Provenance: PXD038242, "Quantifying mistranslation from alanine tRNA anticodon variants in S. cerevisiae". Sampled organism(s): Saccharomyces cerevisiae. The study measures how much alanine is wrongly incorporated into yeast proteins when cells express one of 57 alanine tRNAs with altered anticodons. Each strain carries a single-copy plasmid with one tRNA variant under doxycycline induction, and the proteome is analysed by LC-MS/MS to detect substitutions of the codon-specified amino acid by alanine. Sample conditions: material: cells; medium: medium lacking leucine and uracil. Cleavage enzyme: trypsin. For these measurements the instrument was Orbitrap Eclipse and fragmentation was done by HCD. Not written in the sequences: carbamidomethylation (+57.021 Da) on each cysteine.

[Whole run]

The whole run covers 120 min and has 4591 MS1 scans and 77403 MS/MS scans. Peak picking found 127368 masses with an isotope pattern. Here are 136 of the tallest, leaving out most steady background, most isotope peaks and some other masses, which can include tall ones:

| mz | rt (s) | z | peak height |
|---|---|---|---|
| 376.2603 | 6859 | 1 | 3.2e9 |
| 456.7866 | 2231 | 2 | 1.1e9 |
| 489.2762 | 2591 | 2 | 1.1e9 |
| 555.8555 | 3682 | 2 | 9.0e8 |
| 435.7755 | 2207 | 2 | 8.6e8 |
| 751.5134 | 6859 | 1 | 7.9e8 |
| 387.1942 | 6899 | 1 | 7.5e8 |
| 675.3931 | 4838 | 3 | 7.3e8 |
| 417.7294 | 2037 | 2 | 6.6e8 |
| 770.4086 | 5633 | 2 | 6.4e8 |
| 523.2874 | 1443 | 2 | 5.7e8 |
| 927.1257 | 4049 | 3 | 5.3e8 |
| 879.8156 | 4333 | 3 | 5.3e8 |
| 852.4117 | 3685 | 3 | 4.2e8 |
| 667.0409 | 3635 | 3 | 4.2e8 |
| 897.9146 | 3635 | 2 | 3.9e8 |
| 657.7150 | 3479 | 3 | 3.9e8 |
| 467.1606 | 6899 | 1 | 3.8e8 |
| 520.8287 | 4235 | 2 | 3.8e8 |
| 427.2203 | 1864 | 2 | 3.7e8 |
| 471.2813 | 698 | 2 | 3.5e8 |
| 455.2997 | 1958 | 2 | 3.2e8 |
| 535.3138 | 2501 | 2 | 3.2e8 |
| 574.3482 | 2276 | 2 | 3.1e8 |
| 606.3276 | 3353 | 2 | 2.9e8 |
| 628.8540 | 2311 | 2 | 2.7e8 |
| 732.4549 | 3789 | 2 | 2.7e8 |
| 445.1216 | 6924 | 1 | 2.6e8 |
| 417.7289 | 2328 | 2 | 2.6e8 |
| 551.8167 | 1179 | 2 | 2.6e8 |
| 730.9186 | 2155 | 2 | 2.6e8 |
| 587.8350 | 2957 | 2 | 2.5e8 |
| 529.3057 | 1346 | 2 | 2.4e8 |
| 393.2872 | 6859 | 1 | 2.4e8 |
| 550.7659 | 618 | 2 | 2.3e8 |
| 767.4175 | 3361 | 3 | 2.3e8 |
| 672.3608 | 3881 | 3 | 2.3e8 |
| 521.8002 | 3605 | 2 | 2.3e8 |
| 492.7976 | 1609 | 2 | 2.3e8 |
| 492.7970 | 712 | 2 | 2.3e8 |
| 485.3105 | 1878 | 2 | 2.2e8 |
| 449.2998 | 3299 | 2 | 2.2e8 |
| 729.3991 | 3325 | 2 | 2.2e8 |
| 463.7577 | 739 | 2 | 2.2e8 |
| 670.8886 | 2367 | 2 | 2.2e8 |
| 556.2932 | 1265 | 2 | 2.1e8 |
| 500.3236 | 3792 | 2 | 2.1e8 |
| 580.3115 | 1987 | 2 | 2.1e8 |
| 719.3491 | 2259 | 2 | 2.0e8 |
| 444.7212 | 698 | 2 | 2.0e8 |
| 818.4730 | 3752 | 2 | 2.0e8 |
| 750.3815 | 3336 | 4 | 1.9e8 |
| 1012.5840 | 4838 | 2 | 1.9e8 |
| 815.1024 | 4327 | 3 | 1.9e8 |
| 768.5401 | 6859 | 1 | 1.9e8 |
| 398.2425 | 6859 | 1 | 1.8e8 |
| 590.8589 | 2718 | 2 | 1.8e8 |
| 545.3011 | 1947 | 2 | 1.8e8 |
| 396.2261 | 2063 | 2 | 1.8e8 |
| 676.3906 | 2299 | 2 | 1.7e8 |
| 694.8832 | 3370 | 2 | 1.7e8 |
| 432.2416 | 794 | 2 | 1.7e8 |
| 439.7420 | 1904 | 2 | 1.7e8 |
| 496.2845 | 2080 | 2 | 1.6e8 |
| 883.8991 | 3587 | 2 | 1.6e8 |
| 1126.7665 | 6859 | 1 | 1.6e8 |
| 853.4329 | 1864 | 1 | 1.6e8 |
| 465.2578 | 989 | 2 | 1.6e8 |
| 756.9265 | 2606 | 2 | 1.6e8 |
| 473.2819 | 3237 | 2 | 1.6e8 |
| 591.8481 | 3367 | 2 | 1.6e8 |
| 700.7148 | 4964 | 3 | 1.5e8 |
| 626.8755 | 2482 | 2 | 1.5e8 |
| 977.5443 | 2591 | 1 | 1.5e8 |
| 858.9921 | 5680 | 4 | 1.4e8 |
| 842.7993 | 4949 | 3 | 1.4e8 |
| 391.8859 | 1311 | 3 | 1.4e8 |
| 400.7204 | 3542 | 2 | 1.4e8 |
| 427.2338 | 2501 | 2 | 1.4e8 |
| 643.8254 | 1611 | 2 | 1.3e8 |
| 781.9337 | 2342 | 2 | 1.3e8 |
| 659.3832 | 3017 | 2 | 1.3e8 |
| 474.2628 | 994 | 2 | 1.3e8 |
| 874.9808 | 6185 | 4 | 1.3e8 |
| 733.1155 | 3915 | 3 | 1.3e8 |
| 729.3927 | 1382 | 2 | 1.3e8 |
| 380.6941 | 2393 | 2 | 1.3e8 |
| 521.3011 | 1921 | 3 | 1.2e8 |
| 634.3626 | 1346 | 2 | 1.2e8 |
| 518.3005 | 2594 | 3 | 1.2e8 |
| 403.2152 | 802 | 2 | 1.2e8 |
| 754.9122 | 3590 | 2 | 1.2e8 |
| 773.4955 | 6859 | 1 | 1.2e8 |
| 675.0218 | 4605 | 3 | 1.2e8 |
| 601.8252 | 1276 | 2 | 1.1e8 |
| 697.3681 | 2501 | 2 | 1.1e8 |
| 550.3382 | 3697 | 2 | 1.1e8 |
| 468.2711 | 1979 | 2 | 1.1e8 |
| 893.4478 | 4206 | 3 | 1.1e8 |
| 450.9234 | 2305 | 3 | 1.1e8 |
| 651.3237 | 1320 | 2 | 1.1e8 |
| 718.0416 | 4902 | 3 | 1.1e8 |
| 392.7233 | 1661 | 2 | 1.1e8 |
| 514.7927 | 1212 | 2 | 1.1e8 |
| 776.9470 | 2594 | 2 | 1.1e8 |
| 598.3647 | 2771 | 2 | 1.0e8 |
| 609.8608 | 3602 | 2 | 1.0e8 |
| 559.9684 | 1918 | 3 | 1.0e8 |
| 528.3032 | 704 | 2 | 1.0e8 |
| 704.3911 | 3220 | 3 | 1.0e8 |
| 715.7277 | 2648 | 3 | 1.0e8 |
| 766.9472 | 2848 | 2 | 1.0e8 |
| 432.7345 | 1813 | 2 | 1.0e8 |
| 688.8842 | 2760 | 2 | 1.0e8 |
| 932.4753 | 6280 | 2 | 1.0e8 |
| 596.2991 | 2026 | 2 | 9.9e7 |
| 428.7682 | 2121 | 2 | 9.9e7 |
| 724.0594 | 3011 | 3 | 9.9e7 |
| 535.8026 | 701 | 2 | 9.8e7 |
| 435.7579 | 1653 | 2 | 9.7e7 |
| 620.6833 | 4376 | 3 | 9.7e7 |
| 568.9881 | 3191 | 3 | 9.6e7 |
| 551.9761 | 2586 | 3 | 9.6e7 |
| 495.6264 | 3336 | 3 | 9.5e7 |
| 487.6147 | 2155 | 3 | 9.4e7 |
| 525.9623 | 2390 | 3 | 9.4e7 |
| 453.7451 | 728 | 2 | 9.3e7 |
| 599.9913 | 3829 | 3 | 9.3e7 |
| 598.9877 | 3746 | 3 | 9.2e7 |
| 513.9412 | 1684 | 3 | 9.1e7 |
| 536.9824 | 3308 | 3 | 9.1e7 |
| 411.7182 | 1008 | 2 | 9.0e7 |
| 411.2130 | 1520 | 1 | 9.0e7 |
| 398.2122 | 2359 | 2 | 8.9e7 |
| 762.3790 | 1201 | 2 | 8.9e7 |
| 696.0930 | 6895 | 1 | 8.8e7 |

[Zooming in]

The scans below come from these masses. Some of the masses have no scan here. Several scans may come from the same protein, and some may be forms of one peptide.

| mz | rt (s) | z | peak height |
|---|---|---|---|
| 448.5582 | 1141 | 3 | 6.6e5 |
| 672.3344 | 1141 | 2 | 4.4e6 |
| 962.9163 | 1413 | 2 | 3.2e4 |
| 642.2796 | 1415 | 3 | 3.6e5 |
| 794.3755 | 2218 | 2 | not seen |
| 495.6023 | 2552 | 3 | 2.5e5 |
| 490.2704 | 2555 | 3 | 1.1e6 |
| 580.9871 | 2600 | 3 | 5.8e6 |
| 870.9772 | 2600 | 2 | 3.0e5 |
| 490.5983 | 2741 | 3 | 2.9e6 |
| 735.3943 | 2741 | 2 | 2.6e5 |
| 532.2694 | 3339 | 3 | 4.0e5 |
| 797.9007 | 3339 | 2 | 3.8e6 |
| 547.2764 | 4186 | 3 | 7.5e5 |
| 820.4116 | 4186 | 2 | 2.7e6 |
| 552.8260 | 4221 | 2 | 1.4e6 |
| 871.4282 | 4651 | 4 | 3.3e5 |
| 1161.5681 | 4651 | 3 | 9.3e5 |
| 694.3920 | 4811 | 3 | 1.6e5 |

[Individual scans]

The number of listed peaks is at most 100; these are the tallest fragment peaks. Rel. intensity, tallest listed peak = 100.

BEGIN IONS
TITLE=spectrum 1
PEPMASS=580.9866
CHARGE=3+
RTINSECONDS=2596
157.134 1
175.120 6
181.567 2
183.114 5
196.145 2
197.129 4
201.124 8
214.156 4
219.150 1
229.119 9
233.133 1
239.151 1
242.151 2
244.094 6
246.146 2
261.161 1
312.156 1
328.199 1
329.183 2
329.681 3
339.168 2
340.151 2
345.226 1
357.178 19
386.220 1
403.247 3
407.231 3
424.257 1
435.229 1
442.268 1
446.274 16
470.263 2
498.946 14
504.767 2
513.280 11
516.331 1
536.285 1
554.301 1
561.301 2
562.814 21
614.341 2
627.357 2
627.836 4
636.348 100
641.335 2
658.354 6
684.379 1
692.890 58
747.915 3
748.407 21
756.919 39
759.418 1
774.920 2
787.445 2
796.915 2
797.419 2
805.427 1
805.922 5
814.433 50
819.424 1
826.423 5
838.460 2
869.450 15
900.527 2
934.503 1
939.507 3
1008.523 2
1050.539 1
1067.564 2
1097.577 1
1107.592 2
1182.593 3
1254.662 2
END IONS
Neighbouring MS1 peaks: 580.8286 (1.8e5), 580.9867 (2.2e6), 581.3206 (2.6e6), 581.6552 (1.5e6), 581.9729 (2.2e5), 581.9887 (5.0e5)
Marked peaks:
mz,ion
175.12,y_1
201.12,a_2
214.16,internal QI-CO
229.12,b_2
242.15,internal QI
244.09,internal DQ
261.16,internal IF
328.20,y_2-NH3
329.18,a_3
329.68,y_5++
339.17,b_3-H2O
340.15,b_3-NH3
345.23,y_2
357.18,b_3
403.25,internal FVR
435.23,y_7++
442.27,a_4
446.27,y_3
470.26,b_4
504.77,y_8-NH3++
513.28,y_8++
516.33,internal IFVR
554.30,y_9-NH3++
561.30,y_4
562.81,y_9++
627.84,y_10-NH3++
636.35,y_10++
658.35,y_5
684.38,y_11-NH3++
692.89,y_11++
747.92,y_12-H2O++
748.41,y_12-NH3++
756.92,y_12++
774.92,b_13-H2O++
805.43,y_13-H2O++
805.92,y_13-NH3++
814.43,y_13++
869.45,y_7
1008.52,y_8-NH3
1107.59,y_9-NH3
1254.66,y_10-NH3
Proposed sequence: LDQIFVRPNPDTK(ac)R - 99%
Source protein: FACT complex subunit SPT16 (SPT16, P32558)

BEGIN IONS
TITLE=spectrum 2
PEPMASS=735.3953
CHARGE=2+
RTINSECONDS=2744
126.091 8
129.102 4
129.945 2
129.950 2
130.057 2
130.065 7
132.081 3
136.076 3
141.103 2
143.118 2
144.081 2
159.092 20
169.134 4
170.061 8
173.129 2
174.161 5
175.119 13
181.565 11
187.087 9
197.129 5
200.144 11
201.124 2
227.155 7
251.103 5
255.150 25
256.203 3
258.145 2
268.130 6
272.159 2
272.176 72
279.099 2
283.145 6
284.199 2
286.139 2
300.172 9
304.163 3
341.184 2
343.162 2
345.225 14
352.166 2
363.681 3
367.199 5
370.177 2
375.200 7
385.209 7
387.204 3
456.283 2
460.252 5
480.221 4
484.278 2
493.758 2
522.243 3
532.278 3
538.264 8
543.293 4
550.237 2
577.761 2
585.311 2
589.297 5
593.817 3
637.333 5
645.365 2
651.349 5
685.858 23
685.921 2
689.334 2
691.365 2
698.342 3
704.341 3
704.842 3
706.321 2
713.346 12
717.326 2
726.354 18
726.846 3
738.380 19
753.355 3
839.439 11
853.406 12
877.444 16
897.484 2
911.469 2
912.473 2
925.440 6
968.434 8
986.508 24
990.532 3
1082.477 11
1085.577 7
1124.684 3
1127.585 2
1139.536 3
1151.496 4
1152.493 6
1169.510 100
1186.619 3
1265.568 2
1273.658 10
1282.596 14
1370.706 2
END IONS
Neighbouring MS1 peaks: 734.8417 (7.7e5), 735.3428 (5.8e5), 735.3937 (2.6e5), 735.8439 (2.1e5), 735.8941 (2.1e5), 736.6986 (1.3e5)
Marked peaks:
mz,ion
169.13,a_2
175.12,y_1
197.13,b_2
268.13,internal PST-H2O
286.14,internal PST
345.23,y_3
363.68,y_6++
367.20,b_4-H2O
385.21,b_4
456.28,a_5
460.25,y_4
484.28,b_5
493.76,y_8++
532.28,internal PSTVF
543.29,y_9++
589.30,y_5
593.82,y_10++
637.33,y_11++
645.37,internal PSTVFI
685.86,y_12++
726.35,y_6
839.44,y_7
986.51,y_8
1085.58,y_9
1186.62,y_10
1273.66,y_11
1370.71,y_12
Proposed sequence: VPSTVFIHEN(deam)GIR - 99%
Source protein: FACT complex subunit SPT16 (SPT16, P32558)

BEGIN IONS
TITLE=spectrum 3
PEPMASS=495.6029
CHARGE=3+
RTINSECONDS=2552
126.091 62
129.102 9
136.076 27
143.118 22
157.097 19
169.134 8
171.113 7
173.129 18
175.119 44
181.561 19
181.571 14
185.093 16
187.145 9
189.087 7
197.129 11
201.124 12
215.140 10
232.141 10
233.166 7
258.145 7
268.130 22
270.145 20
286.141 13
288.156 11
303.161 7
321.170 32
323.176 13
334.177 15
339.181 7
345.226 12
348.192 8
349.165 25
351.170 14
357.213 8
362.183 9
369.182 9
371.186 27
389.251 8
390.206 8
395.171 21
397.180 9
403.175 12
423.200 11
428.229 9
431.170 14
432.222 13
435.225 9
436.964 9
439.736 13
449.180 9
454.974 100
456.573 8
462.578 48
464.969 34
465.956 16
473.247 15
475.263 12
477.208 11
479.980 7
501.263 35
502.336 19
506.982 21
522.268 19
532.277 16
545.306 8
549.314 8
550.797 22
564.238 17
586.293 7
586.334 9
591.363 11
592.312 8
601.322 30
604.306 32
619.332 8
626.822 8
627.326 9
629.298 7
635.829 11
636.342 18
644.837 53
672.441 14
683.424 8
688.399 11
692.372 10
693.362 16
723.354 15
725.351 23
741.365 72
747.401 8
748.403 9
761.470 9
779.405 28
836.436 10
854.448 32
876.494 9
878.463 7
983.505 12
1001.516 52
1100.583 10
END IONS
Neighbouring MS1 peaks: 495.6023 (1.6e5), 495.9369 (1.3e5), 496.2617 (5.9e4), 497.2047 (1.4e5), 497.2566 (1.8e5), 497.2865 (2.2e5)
Marked peaks: no ion series assigned
Proposed sequence: no confident match

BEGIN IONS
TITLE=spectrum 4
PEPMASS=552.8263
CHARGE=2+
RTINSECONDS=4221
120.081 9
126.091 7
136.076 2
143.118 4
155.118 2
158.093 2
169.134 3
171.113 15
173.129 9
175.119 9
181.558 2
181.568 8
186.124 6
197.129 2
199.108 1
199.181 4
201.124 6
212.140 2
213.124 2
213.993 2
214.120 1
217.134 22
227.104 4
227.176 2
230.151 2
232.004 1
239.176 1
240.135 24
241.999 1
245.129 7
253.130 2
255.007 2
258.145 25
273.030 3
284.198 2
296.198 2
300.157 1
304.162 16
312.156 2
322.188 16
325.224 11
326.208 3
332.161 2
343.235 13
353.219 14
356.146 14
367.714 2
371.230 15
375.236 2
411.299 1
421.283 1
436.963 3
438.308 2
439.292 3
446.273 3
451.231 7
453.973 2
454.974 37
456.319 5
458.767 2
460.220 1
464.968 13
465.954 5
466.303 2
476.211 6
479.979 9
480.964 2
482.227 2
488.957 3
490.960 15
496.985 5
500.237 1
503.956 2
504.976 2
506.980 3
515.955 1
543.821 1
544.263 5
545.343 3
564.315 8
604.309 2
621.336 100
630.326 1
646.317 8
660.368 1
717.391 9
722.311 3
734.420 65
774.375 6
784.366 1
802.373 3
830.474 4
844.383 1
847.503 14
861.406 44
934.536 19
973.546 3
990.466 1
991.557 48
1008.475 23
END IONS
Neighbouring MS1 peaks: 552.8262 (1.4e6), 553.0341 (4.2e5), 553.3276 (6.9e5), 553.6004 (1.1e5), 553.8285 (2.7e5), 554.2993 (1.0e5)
Marked peaks:
mz,ion
120.08,Imm-F
143.12,a_2
158.09,y_1-NH3
171.11,b_2
173.13,internal SL-CO
175.12,y_1
199.18,internal LI-CO
201.12,internal SL
227.18,internal LI
230.15,a_3
240.14,b_3-H2O
258.15,b_3
284.20,internal LIG
300.16,internal GLE
322.19,y_2
343.24,a_4
353.22,b_4-H2O
367.71,y_6++
371.23,b_4
451.23,y_3
458.77,y_8-H2O++
466.30,b_5-H2O
543.82,precursor-H2O++
564.32,y_4
604.31,y_5-NH3
621.34,y_5
717.39,y_6-NH3
734.42,y_6
830.47,y_7-NH3
847.50,y_7
934.54,y_8
973.55,y_9-H2O
991.56,y_9
Proposed sequence: IGSLIGLEFR - 99%
Source protein: FACT complex subunit SPT16 (SPT16, P32558)

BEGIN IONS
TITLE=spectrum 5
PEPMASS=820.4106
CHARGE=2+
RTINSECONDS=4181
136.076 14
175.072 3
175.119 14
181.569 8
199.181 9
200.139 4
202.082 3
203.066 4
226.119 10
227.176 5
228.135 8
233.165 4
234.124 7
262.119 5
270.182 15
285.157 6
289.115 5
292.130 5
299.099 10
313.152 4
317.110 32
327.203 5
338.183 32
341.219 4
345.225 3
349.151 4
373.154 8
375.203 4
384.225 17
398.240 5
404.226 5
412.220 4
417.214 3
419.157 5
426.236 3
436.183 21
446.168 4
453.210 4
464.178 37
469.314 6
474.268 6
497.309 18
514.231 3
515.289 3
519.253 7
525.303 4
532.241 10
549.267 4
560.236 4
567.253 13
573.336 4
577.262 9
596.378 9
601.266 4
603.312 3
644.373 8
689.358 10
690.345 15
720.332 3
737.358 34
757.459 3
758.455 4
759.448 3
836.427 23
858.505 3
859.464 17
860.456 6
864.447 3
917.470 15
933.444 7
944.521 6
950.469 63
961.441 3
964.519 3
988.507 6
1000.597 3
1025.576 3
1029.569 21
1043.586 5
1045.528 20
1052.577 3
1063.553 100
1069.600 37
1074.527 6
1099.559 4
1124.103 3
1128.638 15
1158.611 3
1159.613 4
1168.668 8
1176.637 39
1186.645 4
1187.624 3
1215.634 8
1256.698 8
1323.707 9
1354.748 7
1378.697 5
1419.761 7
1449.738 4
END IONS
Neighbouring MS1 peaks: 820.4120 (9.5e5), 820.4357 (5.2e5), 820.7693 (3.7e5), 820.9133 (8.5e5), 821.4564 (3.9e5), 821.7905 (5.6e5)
Marked peaks:
mz,ion
136.08,Imm-Y
175.07,a_2
175.12,y_1
199.18,internal IL-CO
200.14,internal LN-CO
202.08,internal SN
203.07,b_2
227.18,internal IL
228.14,internal LN
234.12,internal NF-CO
262.12,internal NF
270.18,internal VK(ac)
285.16,internal K(ac)N
289.12,a_3
299.10,b_3-H2O
317.11,b_3
327.20,internal LNV
338.18,y_2
341.22,internal ILN
349.15,internal SNF
375.20,internal NFI
384.23,internal NVK(ac)
436.18,y_3-NH3
446.17,b_4-H2O
453.21,y_3
464.18,b_4
497.31,internal LNVK(ac)
549.27,a_5
560.24,b_5-NH3
567.25,y_4
577.26,b_5
690.35,b_6
720.33,y_5-NH3
737.36,y_5
836.43,y_6
933.44,y_7-NH3
950.47,y_7
1063.55,y_8
1159.61,y_9-NH3
1176.64,y_9
1323.71,y_10
Proposed sequence: DSNFILNVK(ac)NDYR - 99%
Source protein: FACT complex subunit SPT16 (SPT16, P32558)

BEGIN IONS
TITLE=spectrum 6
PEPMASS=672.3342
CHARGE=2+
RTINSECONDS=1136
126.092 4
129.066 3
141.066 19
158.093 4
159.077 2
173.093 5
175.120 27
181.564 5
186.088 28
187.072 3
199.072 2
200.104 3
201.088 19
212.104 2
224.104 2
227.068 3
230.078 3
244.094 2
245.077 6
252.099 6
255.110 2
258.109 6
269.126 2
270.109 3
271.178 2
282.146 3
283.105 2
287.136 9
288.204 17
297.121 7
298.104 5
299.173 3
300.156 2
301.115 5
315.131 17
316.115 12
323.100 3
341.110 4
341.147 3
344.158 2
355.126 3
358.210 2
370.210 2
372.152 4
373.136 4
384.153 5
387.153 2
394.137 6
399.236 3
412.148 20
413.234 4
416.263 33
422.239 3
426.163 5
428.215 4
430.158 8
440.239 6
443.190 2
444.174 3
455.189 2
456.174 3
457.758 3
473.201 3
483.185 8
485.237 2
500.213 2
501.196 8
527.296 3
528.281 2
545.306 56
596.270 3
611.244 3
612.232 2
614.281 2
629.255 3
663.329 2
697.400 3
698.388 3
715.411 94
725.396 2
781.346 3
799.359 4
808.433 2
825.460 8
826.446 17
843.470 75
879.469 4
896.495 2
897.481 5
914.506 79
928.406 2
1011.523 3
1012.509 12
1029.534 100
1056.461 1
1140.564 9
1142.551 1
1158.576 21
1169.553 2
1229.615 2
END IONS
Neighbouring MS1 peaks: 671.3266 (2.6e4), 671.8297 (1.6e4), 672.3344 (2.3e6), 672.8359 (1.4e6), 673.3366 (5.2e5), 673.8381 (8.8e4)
Marked peaks:
mz,ion
126.09,Imm-K(ac)-NH3
129.07,internal GA
158.09,a_3
159.08,internal DA-CO
173.09,internal AE-CO
175.12,y_1
186.09,b_3
187.07,internal DA
200.10,internal AQ
201.09,internal AE
227.07,internal ED-H2O
245.08,internal ED
258.11,internal EQ
271.18,y_2-NH3
282.15,internal K(ac)E-H2O
287.14,a_4
288.20,y_2
297.12,b_4-H2O
298.10,internal AED-H2O
299.17,internal QK(ac)
300.16,internal K(ac)E
315.13,b_4
316.12,internal AED
370.21,internal AQK(ac)
373.14,internal GAED
387.15,internal AEDA
399.24,y_3-NH3
412.15,b_5-H2O
413.23,y_6-H2O++
416.26,y_3
422.24,y_6++
428.22,internal QK(ac)E
430.16,b_5
444.17,internal EDAQ
457.76,y_7++
473.20,a_6
483.19,b_6-H2O
485.24,internal DAQK(ac)
501.20,b_6
527.30,y_4-H2O
528.28,y_4-NH3
545.31,y_4
611.24,b_7-H2O
612.23,b_7-NH3
629.26,b_7
663.33,precursor-H2O++
697.40,y_5-H2O
698.39,y_5-NH3
715.41,y_5
781.35,b_8-H2O
799.36,b_8
825.46,y_6-H2O
826.45,y_6-NH3
843.47,y_6
896.50,y_7-H2O
897.48,y_7-NH3
914.51,y_7
928.41,b_9
1011.52,y_8-H2O
1012.51,y_8-NH3
1029.53,y_8
1056.46,b_10
1140.56,y_9-H2O
1158.58,y_9
1169.55,b_11
1229.62,y_10
Proposed sequence: GGAEDAQK(ac)EQIR - 99%
Source protein: FACT complex subunit SPT16 (SPT16, P32558)

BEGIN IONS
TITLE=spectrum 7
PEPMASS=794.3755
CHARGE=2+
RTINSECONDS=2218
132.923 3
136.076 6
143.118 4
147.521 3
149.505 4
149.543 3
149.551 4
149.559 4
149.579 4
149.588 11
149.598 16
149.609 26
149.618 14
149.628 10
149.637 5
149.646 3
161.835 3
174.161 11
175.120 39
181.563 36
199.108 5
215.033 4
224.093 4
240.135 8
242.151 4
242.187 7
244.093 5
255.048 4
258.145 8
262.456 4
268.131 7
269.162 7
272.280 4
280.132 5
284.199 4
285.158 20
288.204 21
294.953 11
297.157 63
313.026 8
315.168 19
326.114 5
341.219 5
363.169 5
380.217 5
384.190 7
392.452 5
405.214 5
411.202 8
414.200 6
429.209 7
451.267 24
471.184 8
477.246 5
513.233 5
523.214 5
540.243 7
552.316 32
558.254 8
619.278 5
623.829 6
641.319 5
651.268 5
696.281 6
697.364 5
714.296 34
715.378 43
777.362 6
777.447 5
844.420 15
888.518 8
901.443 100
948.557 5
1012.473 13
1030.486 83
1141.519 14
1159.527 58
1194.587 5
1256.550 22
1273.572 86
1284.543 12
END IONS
Marked peaks:
mz,ion
136.08,Imm-Y
143.12,Imm-K(ac)
175.12,y_1
240.14,internal SK(ac)-H2O
244.09,internal NE
258.15,internal SK(ac)
285.16,internal K(ac)N
288.20,y_2
297.16,b_3-H2O
315.17,b_3
411.20,b_4-H2O
414.20,y_6-NH3++
429.21,b_4
451.27,y_3
540.24,b_5-H2O
552.32,y_4
558.25,b_5
697.36,y_5-H2O
715.38,y_5
844.42,y_6
901.44,y_7
1012.47,y_8-H2O
1030.49,y_8
1141.52,y_9-H2O
1159.53,y_9
1256.55,y_10-NH3
1273.57,y_10
Proposed sequence: GSK(ac)NEEGEYTYLR - 90%
Source protein: FACT complex subunit SPT16 (SPT16, P32558)

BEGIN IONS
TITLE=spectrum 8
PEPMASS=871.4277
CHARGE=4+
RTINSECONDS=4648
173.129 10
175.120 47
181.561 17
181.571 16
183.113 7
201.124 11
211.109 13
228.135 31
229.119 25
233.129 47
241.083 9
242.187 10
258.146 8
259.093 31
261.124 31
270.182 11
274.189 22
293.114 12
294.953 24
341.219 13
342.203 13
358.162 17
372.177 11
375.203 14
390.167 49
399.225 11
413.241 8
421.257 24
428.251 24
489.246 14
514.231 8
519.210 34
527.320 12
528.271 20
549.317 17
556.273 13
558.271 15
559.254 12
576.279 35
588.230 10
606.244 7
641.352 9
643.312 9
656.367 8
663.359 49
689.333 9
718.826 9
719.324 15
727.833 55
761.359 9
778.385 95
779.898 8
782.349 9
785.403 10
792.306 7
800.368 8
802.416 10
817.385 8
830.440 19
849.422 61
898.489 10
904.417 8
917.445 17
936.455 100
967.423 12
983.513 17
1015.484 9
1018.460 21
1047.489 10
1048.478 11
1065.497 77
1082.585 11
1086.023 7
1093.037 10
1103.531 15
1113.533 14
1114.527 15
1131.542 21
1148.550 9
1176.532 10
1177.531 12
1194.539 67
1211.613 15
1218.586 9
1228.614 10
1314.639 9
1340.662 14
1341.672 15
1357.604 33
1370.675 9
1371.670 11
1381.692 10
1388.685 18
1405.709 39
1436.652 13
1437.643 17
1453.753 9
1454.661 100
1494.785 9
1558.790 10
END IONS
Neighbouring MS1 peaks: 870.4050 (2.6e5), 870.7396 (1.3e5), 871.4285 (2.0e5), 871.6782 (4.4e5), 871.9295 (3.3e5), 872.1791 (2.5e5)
Marked peaks:
mz,ion
173.13,internal IS-CO
175.12,y_1
183.11,internal IS-H2O
201.12,internal IS
211.11,b_2-NH3
228.14,b_2
229.12,internal VE
233.13,internal PY-CO
241.08,internal EE-H2O
242.19,internal K(ac)V-CO
258.15,internal SK(ac)
259.09,internal EE
261.12,internal PY
270.18,internal K(ac)V
274.19,y_2
293.11,internal YE
341.22,internal K(ac)K(ac)
358.16,internal VEE
372.18,internal EEL
375.20,b_3
390.17,internal PYE
399.23,internal K(ac)VE
421.26,y_3
428.25,internal SK(ac)K(ac)
489.25,b_4
519.21,internal PYEE
527.32,internal SK(ac)K(ac)V
528.27,internal K(ac)VEE
549.32,y_4
558.27,b_5-H2O
559.25,b_5-NH3
576.28,b_5
606.24,internal PYEES
663.36,y_5
718.83,y_12-H2O++
719.32,y_12-NH3++
727.83,y_12++
761.36,y_6-NH3
778.39,y_6
779.90,b_15++
817.39,b_8
849.42,y_7
904.42,b_9
936.46,y_8
1018.46,b_11
1047.49,y_9-H2O
1048.48,y_9-NH3
1065.50,y_9
1103.53,b_30+++
1113.53,b_12-H2O
1114.53,b_12-NH3
1131.54,b_12
1176.53,y_10-H2O
1177.53,y_10-H2O isotope
1194.54,y_10
1218.59,b_13
1357.60,y_11
1370.68,b_14-H2O
1371.67,b_14-H2O isotope
1388.69,b_14
1436.65,y_12-H2O
1437.64,y_12-NH3
1454.66,y_12
1558.79,b_15
Proposed sequence: LNFNSPGSSGGISK(ac)K(ac)VEELPYEESADNQFVR - 90%
Source protein: FACT complex subunit SPT16 (SPT16, P32558)

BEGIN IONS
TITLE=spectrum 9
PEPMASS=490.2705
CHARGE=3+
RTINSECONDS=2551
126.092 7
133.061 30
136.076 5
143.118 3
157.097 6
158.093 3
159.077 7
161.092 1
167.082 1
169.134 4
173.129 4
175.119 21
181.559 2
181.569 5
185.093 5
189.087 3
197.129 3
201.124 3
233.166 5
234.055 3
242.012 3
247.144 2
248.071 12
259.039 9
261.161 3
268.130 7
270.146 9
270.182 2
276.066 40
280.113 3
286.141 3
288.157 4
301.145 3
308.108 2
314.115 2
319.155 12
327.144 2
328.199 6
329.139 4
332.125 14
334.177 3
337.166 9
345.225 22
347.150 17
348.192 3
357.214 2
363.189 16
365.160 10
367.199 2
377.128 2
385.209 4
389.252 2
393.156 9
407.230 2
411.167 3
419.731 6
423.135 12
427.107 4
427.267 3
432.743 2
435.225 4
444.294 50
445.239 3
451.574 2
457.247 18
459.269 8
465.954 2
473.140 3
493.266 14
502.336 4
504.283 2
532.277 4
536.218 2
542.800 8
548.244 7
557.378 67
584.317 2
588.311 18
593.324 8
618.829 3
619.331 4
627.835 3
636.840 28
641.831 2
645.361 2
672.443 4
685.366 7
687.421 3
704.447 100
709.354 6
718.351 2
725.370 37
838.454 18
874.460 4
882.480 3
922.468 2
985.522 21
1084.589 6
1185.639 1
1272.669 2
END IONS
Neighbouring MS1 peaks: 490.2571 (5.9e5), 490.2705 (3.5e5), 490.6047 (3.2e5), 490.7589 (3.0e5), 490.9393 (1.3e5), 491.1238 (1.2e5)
Compared with scan 2, the neutral mass is about 0.99 Da lighter. Shared peaks include that scan's b_2, b_4, y_1 and y_3. Moved by the same mass, divided by the ion's charge: that scan's y_4 to 459.27, y_5 to 588.31, y_6 to 725.37, y_6++ to 363.19, y_7 to 838.45.
Marked peaks:
mz,ion
158.09,y_1-NH3
169.13,a_2
175.12,y_1
197.13,b_2
268.13,internal PST-H2O
270.15,internal STV-H2O
286.14,internal PST
288.16,internal STV
328.20,y_3-NH3
345.23,y_3
348.19,internal TVF
357.21,a_4
363.19,y_6++
367.20,b_4-H2O
385.21,b_4
419.73,y_7++
435.23,internal STVF
457.25,y_12+++
459.27,y_4
493.27,y_8++
532.28,internal PSTVF
542.80,y_9++
584.32,y_10-H2O++
588.31,y_5
593.32,y_10++
627.84,y_11-H2O++
636.84,y_11++
645.36,internal PSTVFI
685.37,y_12++
725.37,y_6
838.45,y_7
985.52,y_8
1084.59,y_9
1185.64,y_10
1272.67,y_11
Proposed sequence: VPSTVFIHENGIR - 99%
Source protein: FACT complex subunit SPT16 (SPT16, P32558)

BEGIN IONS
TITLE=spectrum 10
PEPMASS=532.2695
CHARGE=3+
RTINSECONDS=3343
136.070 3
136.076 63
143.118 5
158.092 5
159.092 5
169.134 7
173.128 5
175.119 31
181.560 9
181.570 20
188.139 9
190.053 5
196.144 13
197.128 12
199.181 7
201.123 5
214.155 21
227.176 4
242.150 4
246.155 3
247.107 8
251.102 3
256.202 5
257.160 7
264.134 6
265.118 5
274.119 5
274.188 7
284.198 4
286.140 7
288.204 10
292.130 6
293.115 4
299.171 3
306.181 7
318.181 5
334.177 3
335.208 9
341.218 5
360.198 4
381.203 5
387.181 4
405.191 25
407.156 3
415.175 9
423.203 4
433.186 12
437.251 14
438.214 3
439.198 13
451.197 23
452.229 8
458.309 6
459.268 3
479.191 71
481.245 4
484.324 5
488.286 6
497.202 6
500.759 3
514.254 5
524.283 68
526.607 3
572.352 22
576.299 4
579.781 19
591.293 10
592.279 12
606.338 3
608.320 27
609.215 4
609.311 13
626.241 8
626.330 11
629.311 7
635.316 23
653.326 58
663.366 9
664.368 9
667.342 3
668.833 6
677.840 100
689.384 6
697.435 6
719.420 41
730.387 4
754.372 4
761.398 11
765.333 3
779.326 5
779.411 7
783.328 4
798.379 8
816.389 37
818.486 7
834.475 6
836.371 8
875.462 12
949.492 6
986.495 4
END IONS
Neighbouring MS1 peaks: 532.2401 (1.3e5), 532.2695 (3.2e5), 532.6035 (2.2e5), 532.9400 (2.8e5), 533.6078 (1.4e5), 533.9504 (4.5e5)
Marked peaks:
mz,ion
136.08,Imm-Y
143.12,Imm-K(ac)
158.09,y_1-NH3
175.12,y_1
257.16,y_2-NH3
264.13,a_2
274.12,b_2-H2O
274.19,y_2
292.13,b_2
381.20,b_5-H2O++
437.25,y_3
439.20,b_3
481.25,internal YFK(ac)
488.29,internal FK(ac)K(ac)
524.28,y_4
579.78,b_8++
591.29,b_4-H2O
592.28,b_4-NH3
635.32,y_5-H2O
653.33,y_5
761.40,b_5-H2O
779.41,b_5
798.38,y_6-H2O
816.39,y_6
986.50,y_7
Proposed sequence: QYFK(ac)K(ac)YESYVR - 90%
Source protein: FACT complex subunit SPT16 (SPT16, P32558)

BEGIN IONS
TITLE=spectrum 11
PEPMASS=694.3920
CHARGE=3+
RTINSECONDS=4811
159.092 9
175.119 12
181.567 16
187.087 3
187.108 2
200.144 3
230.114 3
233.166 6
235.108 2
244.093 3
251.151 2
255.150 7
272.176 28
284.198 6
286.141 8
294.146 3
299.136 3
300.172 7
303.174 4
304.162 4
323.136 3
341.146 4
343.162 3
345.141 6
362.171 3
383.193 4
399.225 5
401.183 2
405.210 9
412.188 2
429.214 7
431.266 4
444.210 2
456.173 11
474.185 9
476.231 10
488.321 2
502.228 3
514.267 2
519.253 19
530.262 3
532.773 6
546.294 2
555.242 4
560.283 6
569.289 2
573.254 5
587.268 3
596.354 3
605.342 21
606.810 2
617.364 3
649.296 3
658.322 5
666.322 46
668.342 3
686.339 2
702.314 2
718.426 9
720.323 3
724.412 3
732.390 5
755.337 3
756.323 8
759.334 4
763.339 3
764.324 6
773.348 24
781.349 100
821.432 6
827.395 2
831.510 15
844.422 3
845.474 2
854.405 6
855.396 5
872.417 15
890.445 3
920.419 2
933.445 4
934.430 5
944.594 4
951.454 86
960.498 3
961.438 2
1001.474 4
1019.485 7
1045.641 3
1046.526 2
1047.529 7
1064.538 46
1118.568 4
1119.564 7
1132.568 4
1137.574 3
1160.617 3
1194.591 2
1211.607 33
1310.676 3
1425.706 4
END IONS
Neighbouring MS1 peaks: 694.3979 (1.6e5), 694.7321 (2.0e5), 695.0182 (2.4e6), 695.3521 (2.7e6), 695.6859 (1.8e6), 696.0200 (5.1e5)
Marked peaks:
mz,ion
159.09,Imm-W
175.12,y_1
251.15,b_2
303.17,y_5++
560.28,b_9-H2O++
569.29,b_9++
605.34,y_5
718.43,y_6
821.43,b_6
831.51,y_7
890.45,b_7-H2O
944.59,y_8
1045.64,y_9
1119.56,b_9-H2O
1137.57,b_9
Proposed sequence: IHVDWK(ac)SQTIILPIYGR - 90%
Source protein: FACT complex subunit SPT16 (SPT16, P32558)

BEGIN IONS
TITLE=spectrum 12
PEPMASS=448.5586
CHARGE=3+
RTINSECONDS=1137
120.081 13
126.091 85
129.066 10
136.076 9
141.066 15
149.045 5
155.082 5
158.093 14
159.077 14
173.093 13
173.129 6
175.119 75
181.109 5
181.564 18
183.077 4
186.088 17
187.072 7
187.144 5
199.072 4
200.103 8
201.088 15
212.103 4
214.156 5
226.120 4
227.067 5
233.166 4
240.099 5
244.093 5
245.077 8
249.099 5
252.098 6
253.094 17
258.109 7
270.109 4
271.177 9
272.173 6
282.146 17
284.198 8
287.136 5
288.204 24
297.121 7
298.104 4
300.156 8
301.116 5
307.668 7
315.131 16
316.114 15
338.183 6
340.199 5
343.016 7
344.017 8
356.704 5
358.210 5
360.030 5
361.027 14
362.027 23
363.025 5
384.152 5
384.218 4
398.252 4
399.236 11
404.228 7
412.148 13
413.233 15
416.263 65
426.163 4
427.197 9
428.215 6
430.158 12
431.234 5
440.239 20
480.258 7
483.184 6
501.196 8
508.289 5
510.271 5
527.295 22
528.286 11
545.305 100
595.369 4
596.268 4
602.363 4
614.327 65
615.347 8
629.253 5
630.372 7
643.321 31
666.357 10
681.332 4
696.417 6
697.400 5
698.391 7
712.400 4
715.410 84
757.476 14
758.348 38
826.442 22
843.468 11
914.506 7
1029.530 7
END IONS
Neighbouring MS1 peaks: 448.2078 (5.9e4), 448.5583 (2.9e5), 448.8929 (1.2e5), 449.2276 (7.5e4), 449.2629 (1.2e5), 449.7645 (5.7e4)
Same neutral mass as scan 6, at another charge and at about the same time. Shared peaks include that scan's y_1, y_2, y_3, y_4, y_5, y_6, y_7 and y_8.
Marked peaks:
mz,ion
126.09,Imm-K(ac)-NH3
129.07,internal GA
158.09,a_3
159.08,internal DA-CO
173.09,internal AE-CO
175.12,y_1
183.08,internal AE-H2O
186.09,b_3
187.07,internal DA
200.10,internal AQ
201.09,internal AE
227.07,internal ED-H2O
240.10,internal EQ-H2O
245.08,internal ED
258.11,internal EQ
271.18,y_2-NH3
282.15,internal K(ac)E-H2O
287.14,a_4
288.20,y_2
297.12,b_4-H2O
298.10,internal AED-H2O
300.16,internal K(ac)E
315.13,b_4
316.11,internal AED
358.21,y_5++
398.25,y_3-H2O
399.24,y_3-NH3
412.15,b_5-H2O
413.23,y_6-H2O++
416.26,y_3
428.22,internal QK(ac)E
430.16,b_5
483.18,b_6-H2O
501.20,b_6
527.30,y_4-H2O
545.31,y_4
629.25,b_7
697.40,y_5-H2O
698.39,y_5-NH3
715.41,y_5
826.44,y_6-NH3
843.47,y_6
914.51,y_7
1029.53,y_8
Proposed sequence: GGAEDAQK(ac)EQIR - 99%
Source protein: FACT complex subunit SPT16 (SPT16, P32558)

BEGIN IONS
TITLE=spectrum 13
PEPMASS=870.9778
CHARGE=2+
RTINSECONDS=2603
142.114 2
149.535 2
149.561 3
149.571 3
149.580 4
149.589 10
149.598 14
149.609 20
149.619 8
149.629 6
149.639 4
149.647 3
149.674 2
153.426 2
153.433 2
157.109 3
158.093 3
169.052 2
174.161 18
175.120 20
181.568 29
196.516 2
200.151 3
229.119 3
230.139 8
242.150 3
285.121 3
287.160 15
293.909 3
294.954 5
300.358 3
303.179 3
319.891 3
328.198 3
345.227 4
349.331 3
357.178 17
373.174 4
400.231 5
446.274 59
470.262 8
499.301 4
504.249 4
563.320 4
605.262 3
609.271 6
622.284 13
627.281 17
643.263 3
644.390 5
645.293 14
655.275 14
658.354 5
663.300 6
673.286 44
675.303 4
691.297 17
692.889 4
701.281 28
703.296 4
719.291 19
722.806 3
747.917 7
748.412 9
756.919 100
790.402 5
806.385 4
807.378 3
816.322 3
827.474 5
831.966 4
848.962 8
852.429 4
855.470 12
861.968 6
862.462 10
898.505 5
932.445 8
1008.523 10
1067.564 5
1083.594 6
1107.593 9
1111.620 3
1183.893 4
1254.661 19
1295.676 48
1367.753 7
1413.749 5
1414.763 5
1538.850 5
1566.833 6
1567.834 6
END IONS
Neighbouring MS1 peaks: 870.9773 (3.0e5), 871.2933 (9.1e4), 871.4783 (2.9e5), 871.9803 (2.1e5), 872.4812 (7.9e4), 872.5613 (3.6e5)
Same neutral mass as scan 1, at another charge and at about the same time. Shared peaks include scan 1's b_3, b_4, y_1, y_2, y_3, y_5, y_11++ and y_12++.
Marked peaks:
mz,ion
157.11,y_1-H2O
158.09,y_1-NH3
175.12,y_1
229.12,b_2
242.15,internal QI
328.20,y_2-NH3
345.23,y_2
357.18,b_3
446.27,y_3
470.26,b_4
504.25,internal DQIF
658.35,y_5
692.89,y_11++
747.92,y_12-H2O++
748.41,y_12-NH3++
756.92,y_12++
852.43,y_7-NH3
855.47,b_7-NH3
861.97,precursor-H2O++
862.46,precursor-NH3++
1008.52,y_8-NH3
1083.59,b_9
1107.59,y_9-NH3
1254.66,y_10-NH3
1295.68,b_11
1367.75,y_11-NH3
1566.83,b_13
1567.83,b_13 isotope
Proposed sequence: LDQIFVRPNPDTK(ac)R - 99%
Source protein: FACT complex subunit SPT16 (SPT16, P32558)

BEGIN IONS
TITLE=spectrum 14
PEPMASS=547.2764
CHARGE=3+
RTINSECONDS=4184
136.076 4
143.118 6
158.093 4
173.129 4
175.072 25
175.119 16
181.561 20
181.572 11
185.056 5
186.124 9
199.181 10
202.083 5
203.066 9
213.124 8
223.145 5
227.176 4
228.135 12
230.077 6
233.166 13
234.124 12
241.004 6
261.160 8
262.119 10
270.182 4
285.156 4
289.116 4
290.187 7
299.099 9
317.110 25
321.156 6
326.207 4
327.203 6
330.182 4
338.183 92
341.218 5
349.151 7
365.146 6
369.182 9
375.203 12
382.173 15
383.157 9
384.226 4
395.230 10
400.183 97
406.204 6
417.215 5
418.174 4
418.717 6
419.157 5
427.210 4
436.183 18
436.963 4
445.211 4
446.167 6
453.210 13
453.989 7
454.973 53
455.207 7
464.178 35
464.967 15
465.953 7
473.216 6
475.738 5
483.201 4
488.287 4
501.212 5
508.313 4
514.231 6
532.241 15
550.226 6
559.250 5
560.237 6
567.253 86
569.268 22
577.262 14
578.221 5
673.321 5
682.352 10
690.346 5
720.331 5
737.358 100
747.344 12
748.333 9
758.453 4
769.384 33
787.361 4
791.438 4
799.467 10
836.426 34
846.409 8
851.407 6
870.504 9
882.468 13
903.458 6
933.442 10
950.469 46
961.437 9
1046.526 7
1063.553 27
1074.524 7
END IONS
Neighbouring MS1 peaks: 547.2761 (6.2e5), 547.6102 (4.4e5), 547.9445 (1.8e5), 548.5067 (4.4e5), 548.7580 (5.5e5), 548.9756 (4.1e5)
The same neutral mass as scan 5, at another charge and at about the same time. Recurring here: that scan's y_1, y_2, y_3, y_4, y_5, y_6, y_7 and y_8.
Marked peaks:
mz,ion
136.08,Imm-Y
143.12,Imm-K(ac)
158.09,y_1-NH3
175.07,a_2
175.12,y_1
185.06,b_2-H2O
199.18,internal IL-CO
202.08,internal SN
203.07,b_2
227.18,internal IL
228.14,internal LN
230.08,internal ND
233.17,internal FI-CO
234.12,internal NF-CO
261.16,internal FI
262.12,internal NF
270.18,internal VK(ac)
285.16,internal K(ac)N
289.12,a_3
299.10,b_3-H2O
317.11,b_3
321.16,y_2-NH3
327.20,internal LNV
338.18,y_2
341.22,internal ILN
349.15,internal SNF
369.18,y_5++
375.20,internal NFI
384.23,internal NVK(ac)
400.18,internal K(ac)ND
418.72,y_6++
436.18,y_3-NH3
446.17,b_4-H2O
453.21,y_3
464.18,b_4
475.74,y_7++
488.29,internal NFIL
550.23,y_4-NH3
559.25,b_5-H2O
560.24,b_5-NH3
567.25,y_4
577.26,b_5
673.32,b_6-NH3
690.35,b_6
720.33,y_5-NH3
737.36,y_5
787.36,b_7-NH3
836.43,y_6
903.46,b_8
933.44,y_7-NH3
950.47,y_7
1046.53,y_8-NH3
1063.55,y_8
Proposed sequence: DSNFILNVK(ac)NDYR - 99%
Source protein: FACT complex subunit SPT16 (SPT16, P32558)

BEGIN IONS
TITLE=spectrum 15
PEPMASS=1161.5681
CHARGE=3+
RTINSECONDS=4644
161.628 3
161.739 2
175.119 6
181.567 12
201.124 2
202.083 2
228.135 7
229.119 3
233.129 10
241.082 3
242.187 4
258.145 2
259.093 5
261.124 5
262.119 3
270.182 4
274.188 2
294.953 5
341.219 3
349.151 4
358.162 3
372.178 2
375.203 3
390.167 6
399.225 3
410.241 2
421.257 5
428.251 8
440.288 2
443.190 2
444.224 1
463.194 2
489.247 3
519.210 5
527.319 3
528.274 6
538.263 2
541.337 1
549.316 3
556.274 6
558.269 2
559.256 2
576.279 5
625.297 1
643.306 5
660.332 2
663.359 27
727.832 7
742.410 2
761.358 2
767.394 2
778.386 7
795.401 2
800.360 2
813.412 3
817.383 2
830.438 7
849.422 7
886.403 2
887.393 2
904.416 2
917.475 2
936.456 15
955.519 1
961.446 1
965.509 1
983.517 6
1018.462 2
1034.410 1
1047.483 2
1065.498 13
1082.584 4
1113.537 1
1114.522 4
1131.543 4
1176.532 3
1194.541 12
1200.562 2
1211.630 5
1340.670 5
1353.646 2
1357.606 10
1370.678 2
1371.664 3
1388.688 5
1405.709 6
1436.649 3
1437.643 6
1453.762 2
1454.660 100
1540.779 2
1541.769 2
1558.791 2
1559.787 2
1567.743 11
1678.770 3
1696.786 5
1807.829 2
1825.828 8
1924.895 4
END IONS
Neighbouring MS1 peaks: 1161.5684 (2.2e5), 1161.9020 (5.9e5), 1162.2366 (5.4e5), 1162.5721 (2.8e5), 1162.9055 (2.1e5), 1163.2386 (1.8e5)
Same neutral mass as scan 8, at another charge and at about the same time. Shared peaks include that scan's y_6, y_7, y_8, y_9, y_10, y_11, y_12 and y_12++.
Marked peaks:
mz,ion
175.12,y_1
201.12,internal IS
202.08,internal NS
228.14,b_2
229.12,internal VE
233.13,internal PY-CO
241.08,internal EE-H2O
242.19,internal K(ac)V-CO
258.15,internal SK(ac)
259.09,internal EE
261.12,internal PY
262.12,internal NF
270.18,internal K(ac)V
274.19,y_2
341.22,internal K(ac)K(ac)
349.15,internal FNS
358.16,internal VEE
372.18,internal EEL
375.20,b_3
390.17,internal PYE
399.23,internal K(ac)VE
410.24,internal SK(ac)K(ac)-H2O
421.26,y_3
428.25,internal SK(ac)K(ac)
440.29,internal K(ac)K(ac)V
443.19,internal PGSSGG
463.19,internal NFNS
489.25,b_4
519.21,internal PYEE
527.32,internal SK(ac)K(ac)V
541.34,internal ISK(ac)K(ac)
549.32,y_4
558.27,b_5-H2O
559.26,b_5-NH3
576.28,b_5
663.36,y_5
727.83,y_12++
761.36,y_6-NH3
778.39,y_6
800.36,b_8-NH3
817.38,b_8
849.42,y_7
886.40,b_9-H2O
887.39,b_9-NH3
904.42,b_9
936.46,y_8
961.45,b_10
1018.46,b_11
1047.48,y_9-H2O
1065.50,y_9
1113.54,b_12-H2O
1114.52,b_12-NH3
1131.54,b_12
1176.53,y_10-H2O
1194.54,y_10
1200.56,b_13-H2O
1357.61,y_11
1370.68,b_14-H2O
1371.66,b_14-NH3
1388.69,b_14
1436.65,y_12-H2O
1437.64,y_12-NH3
1454.66,y_12
1540.78,b_15-H2O
1541.77,b_15-NH3
1558.79,b_15
1559.79,b_15 isotope
1567.74,y_13
1678.77,y_14-H2O
1696.79,y_14
1807.83,y_15-H2O
1825.83,y_15
1924.90,y_16
Proposed sequence: LNFNSPGSSGGISK(ac)K(ac)VEELPYEESADNQFVR - 90%
Source protein: FACT complex subunit SPT16 (SPT16, P32558)

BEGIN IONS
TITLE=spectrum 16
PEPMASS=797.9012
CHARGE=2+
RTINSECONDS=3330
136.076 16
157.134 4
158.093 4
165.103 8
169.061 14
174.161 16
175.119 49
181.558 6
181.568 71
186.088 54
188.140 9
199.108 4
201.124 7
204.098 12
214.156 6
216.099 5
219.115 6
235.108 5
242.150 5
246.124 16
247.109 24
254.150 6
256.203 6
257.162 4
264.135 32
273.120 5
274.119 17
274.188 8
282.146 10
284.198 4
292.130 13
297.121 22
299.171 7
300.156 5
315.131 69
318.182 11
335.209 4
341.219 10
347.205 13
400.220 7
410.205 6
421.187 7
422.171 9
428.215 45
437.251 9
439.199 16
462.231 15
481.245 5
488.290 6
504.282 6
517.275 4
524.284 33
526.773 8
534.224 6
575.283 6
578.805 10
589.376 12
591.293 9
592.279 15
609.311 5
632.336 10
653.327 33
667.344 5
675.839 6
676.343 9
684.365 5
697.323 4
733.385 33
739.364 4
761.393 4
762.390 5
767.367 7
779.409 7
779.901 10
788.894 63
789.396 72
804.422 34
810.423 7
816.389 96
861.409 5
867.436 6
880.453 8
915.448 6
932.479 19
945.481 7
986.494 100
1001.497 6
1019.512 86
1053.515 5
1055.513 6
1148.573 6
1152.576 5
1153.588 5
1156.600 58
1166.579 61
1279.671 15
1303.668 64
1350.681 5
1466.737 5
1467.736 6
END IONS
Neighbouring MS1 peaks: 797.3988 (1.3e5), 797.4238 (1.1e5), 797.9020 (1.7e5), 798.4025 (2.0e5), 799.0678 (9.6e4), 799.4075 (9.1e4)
The same neutral mass as scan 10, at another charge and at about the same time. Shared peaks include that scan's b_5, y_1, y_2, y_3, y_4, y_5, y_6 and y_7.
Marked peaks:
mz,ion
136.08,Imm-Y
158.09,y_1-NH3
175.12,y_1
257.16,y_2-NH3
264.14,a_2
274.12,b_2-H2O
274.19,y_2
292.13,b_2
318.18,internal FK(ac)
341.22,internal K(ac)K(ac)
421.19,b_3-H2O
422.17,b_3-NH3
437.25,y_3
439.20,b_3
481.25,internal YFK(ac)
488.29,internal FK(ac)K(ac)
504.28,internal K(ac)K(ac)Y
524.28,y_4
578.81,y_8++
591.29,b_4-H2O
592.28,b_4-NH3
653.33,y_5
761.39,b_5-H2O
762.39,b_5-NH3
779.41,b_5
788.89,precursor-H2O++
789.40,precursor-H2O++ isotope
816.39,y_6
986.49,y_7
1053.52,b_7-H2O
1156.60,y_8
1303.67,y_9
1466.74,y_10
1467.74,y_10 isotope
Proposed sequence: QYFK(ac)K(ac)YESYVR - 90%
Source protein: FACT complex subunit SPT16 (SPT16, P32558)

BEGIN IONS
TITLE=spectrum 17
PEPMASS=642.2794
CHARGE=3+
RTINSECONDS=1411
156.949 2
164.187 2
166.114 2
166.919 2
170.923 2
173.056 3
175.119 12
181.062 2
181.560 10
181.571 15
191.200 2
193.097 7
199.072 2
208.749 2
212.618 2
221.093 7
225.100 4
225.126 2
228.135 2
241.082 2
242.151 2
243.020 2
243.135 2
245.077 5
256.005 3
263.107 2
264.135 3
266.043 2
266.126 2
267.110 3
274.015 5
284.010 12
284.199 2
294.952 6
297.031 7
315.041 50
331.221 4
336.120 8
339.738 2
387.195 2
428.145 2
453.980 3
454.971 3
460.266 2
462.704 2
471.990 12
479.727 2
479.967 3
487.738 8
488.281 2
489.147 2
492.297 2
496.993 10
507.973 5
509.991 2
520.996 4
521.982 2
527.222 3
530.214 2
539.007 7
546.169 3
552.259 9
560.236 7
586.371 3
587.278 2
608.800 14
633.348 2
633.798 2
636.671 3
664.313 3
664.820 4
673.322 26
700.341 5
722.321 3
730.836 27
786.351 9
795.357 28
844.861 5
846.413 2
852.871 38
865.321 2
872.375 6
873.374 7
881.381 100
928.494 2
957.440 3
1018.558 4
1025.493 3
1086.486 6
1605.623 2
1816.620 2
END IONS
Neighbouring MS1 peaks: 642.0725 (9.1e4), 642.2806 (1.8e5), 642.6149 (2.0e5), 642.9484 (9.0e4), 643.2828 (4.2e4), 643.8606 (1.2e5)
Marked peaks:
mz,ion
166.11,y_2++
173.06,internal GD
175.12,y_1
193.10,a_2
221.09,b_2
225.13,internal EL-H2O
243.14,internal EL
245.08,internal DE
331.22,y_2
336.12,b_3
460.27,y_3
487.74,y_7++
489.15,internal DEDE
552.26,y_8++
608.80,y_9++
664.31,y_10-H2O++
664.82,y_10-H2O++ isotope
673.32,y_10++
700.34,y_5-NH3
722.32,y_11-NH3++
730.84,y_11++
786.35,y_12-H2O++
795.36,y_12++
846.41,y_6
852.87,y_13++
872.38,y_14-H2O++
881.38,y_14++
957.44,y_7-NH3
1086.49,y_8-NH3
Proposed sequence: YGDEDELEQEQEERR - 99%
Source protein: FACT complex subunit SPT16 (SPT16, P32558)

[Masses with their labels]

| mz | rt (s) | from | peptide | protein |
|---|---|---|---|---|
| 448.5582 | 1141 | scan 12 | GGAEDAQK(ac)EQIR | SPT16 |
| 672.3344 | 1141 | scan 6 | GGAEDAQK(ac)EQIR | SPT16 |
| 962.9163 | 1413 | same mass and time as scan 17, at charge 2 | YGDEDELEQEQEERR | SPT16 |
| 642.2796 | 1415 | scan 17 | YGDEDELEQEQEERR | SPT16 |
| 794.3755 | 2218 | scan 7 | GSK(ac)NEEGEYTYLR | SPT16 |
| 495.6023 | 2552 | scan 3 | unknown | - |
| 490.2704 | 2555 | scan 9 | VPSTVFIHENGIR | SPT16 |
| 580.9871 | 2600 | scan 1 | LDQIFVRPNPDTK(ac)R | SPT16 |
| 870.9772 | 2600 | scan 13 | LDQIFVRPNPDTK(ac)R | SPT16 |
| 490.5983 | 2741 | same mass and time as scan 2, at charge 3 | VPSTVFIHEN(deam)GIR | SPT16 |
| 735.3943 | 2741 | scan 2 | VPSTVFIHEN(deam)GIR | SPT16 |
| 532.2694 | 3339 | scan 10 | QYFK(ac)K(ac)YESYVR | SPT16 |
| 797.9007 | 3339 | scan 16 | QYFK(ac)K(ac)YESYVR | SPT16 |
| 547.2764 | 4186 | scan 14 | DSNFILNVK(ac)NDYR | SPT16 |
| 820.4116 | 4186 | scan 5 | DSNFILNVK(ac)NDYR | SPT16 |
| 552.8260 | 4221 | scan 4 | IGSLIGLEFR | SPT16 |
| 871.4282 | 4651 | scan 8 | LNFNSPGSSGGISK(ac)K(ac)VEELPYEESADNQFVR | SPT16 |
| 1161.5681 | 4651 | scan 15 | LNFNSPGSSGGISK(ac)K(ac)VEELPYEESADNQFVR | SPT16 |
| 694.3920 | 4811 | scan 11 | IHVDWK(ac)SQTIILPIYGR | SPT16 |

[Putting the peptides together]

- Scans 1, 2, 4, 5, 6, 7, 8, 9, 10, 11, 12, 13, 14, 15, 16 and 17: 10 peptides of FACT complex subunit SPT16 (SPT16, P32558). These scans cover residues 364-386, 486-497, 530-540, 553-569, 581-624, 680-706 and 785-799 of its 1035 residues.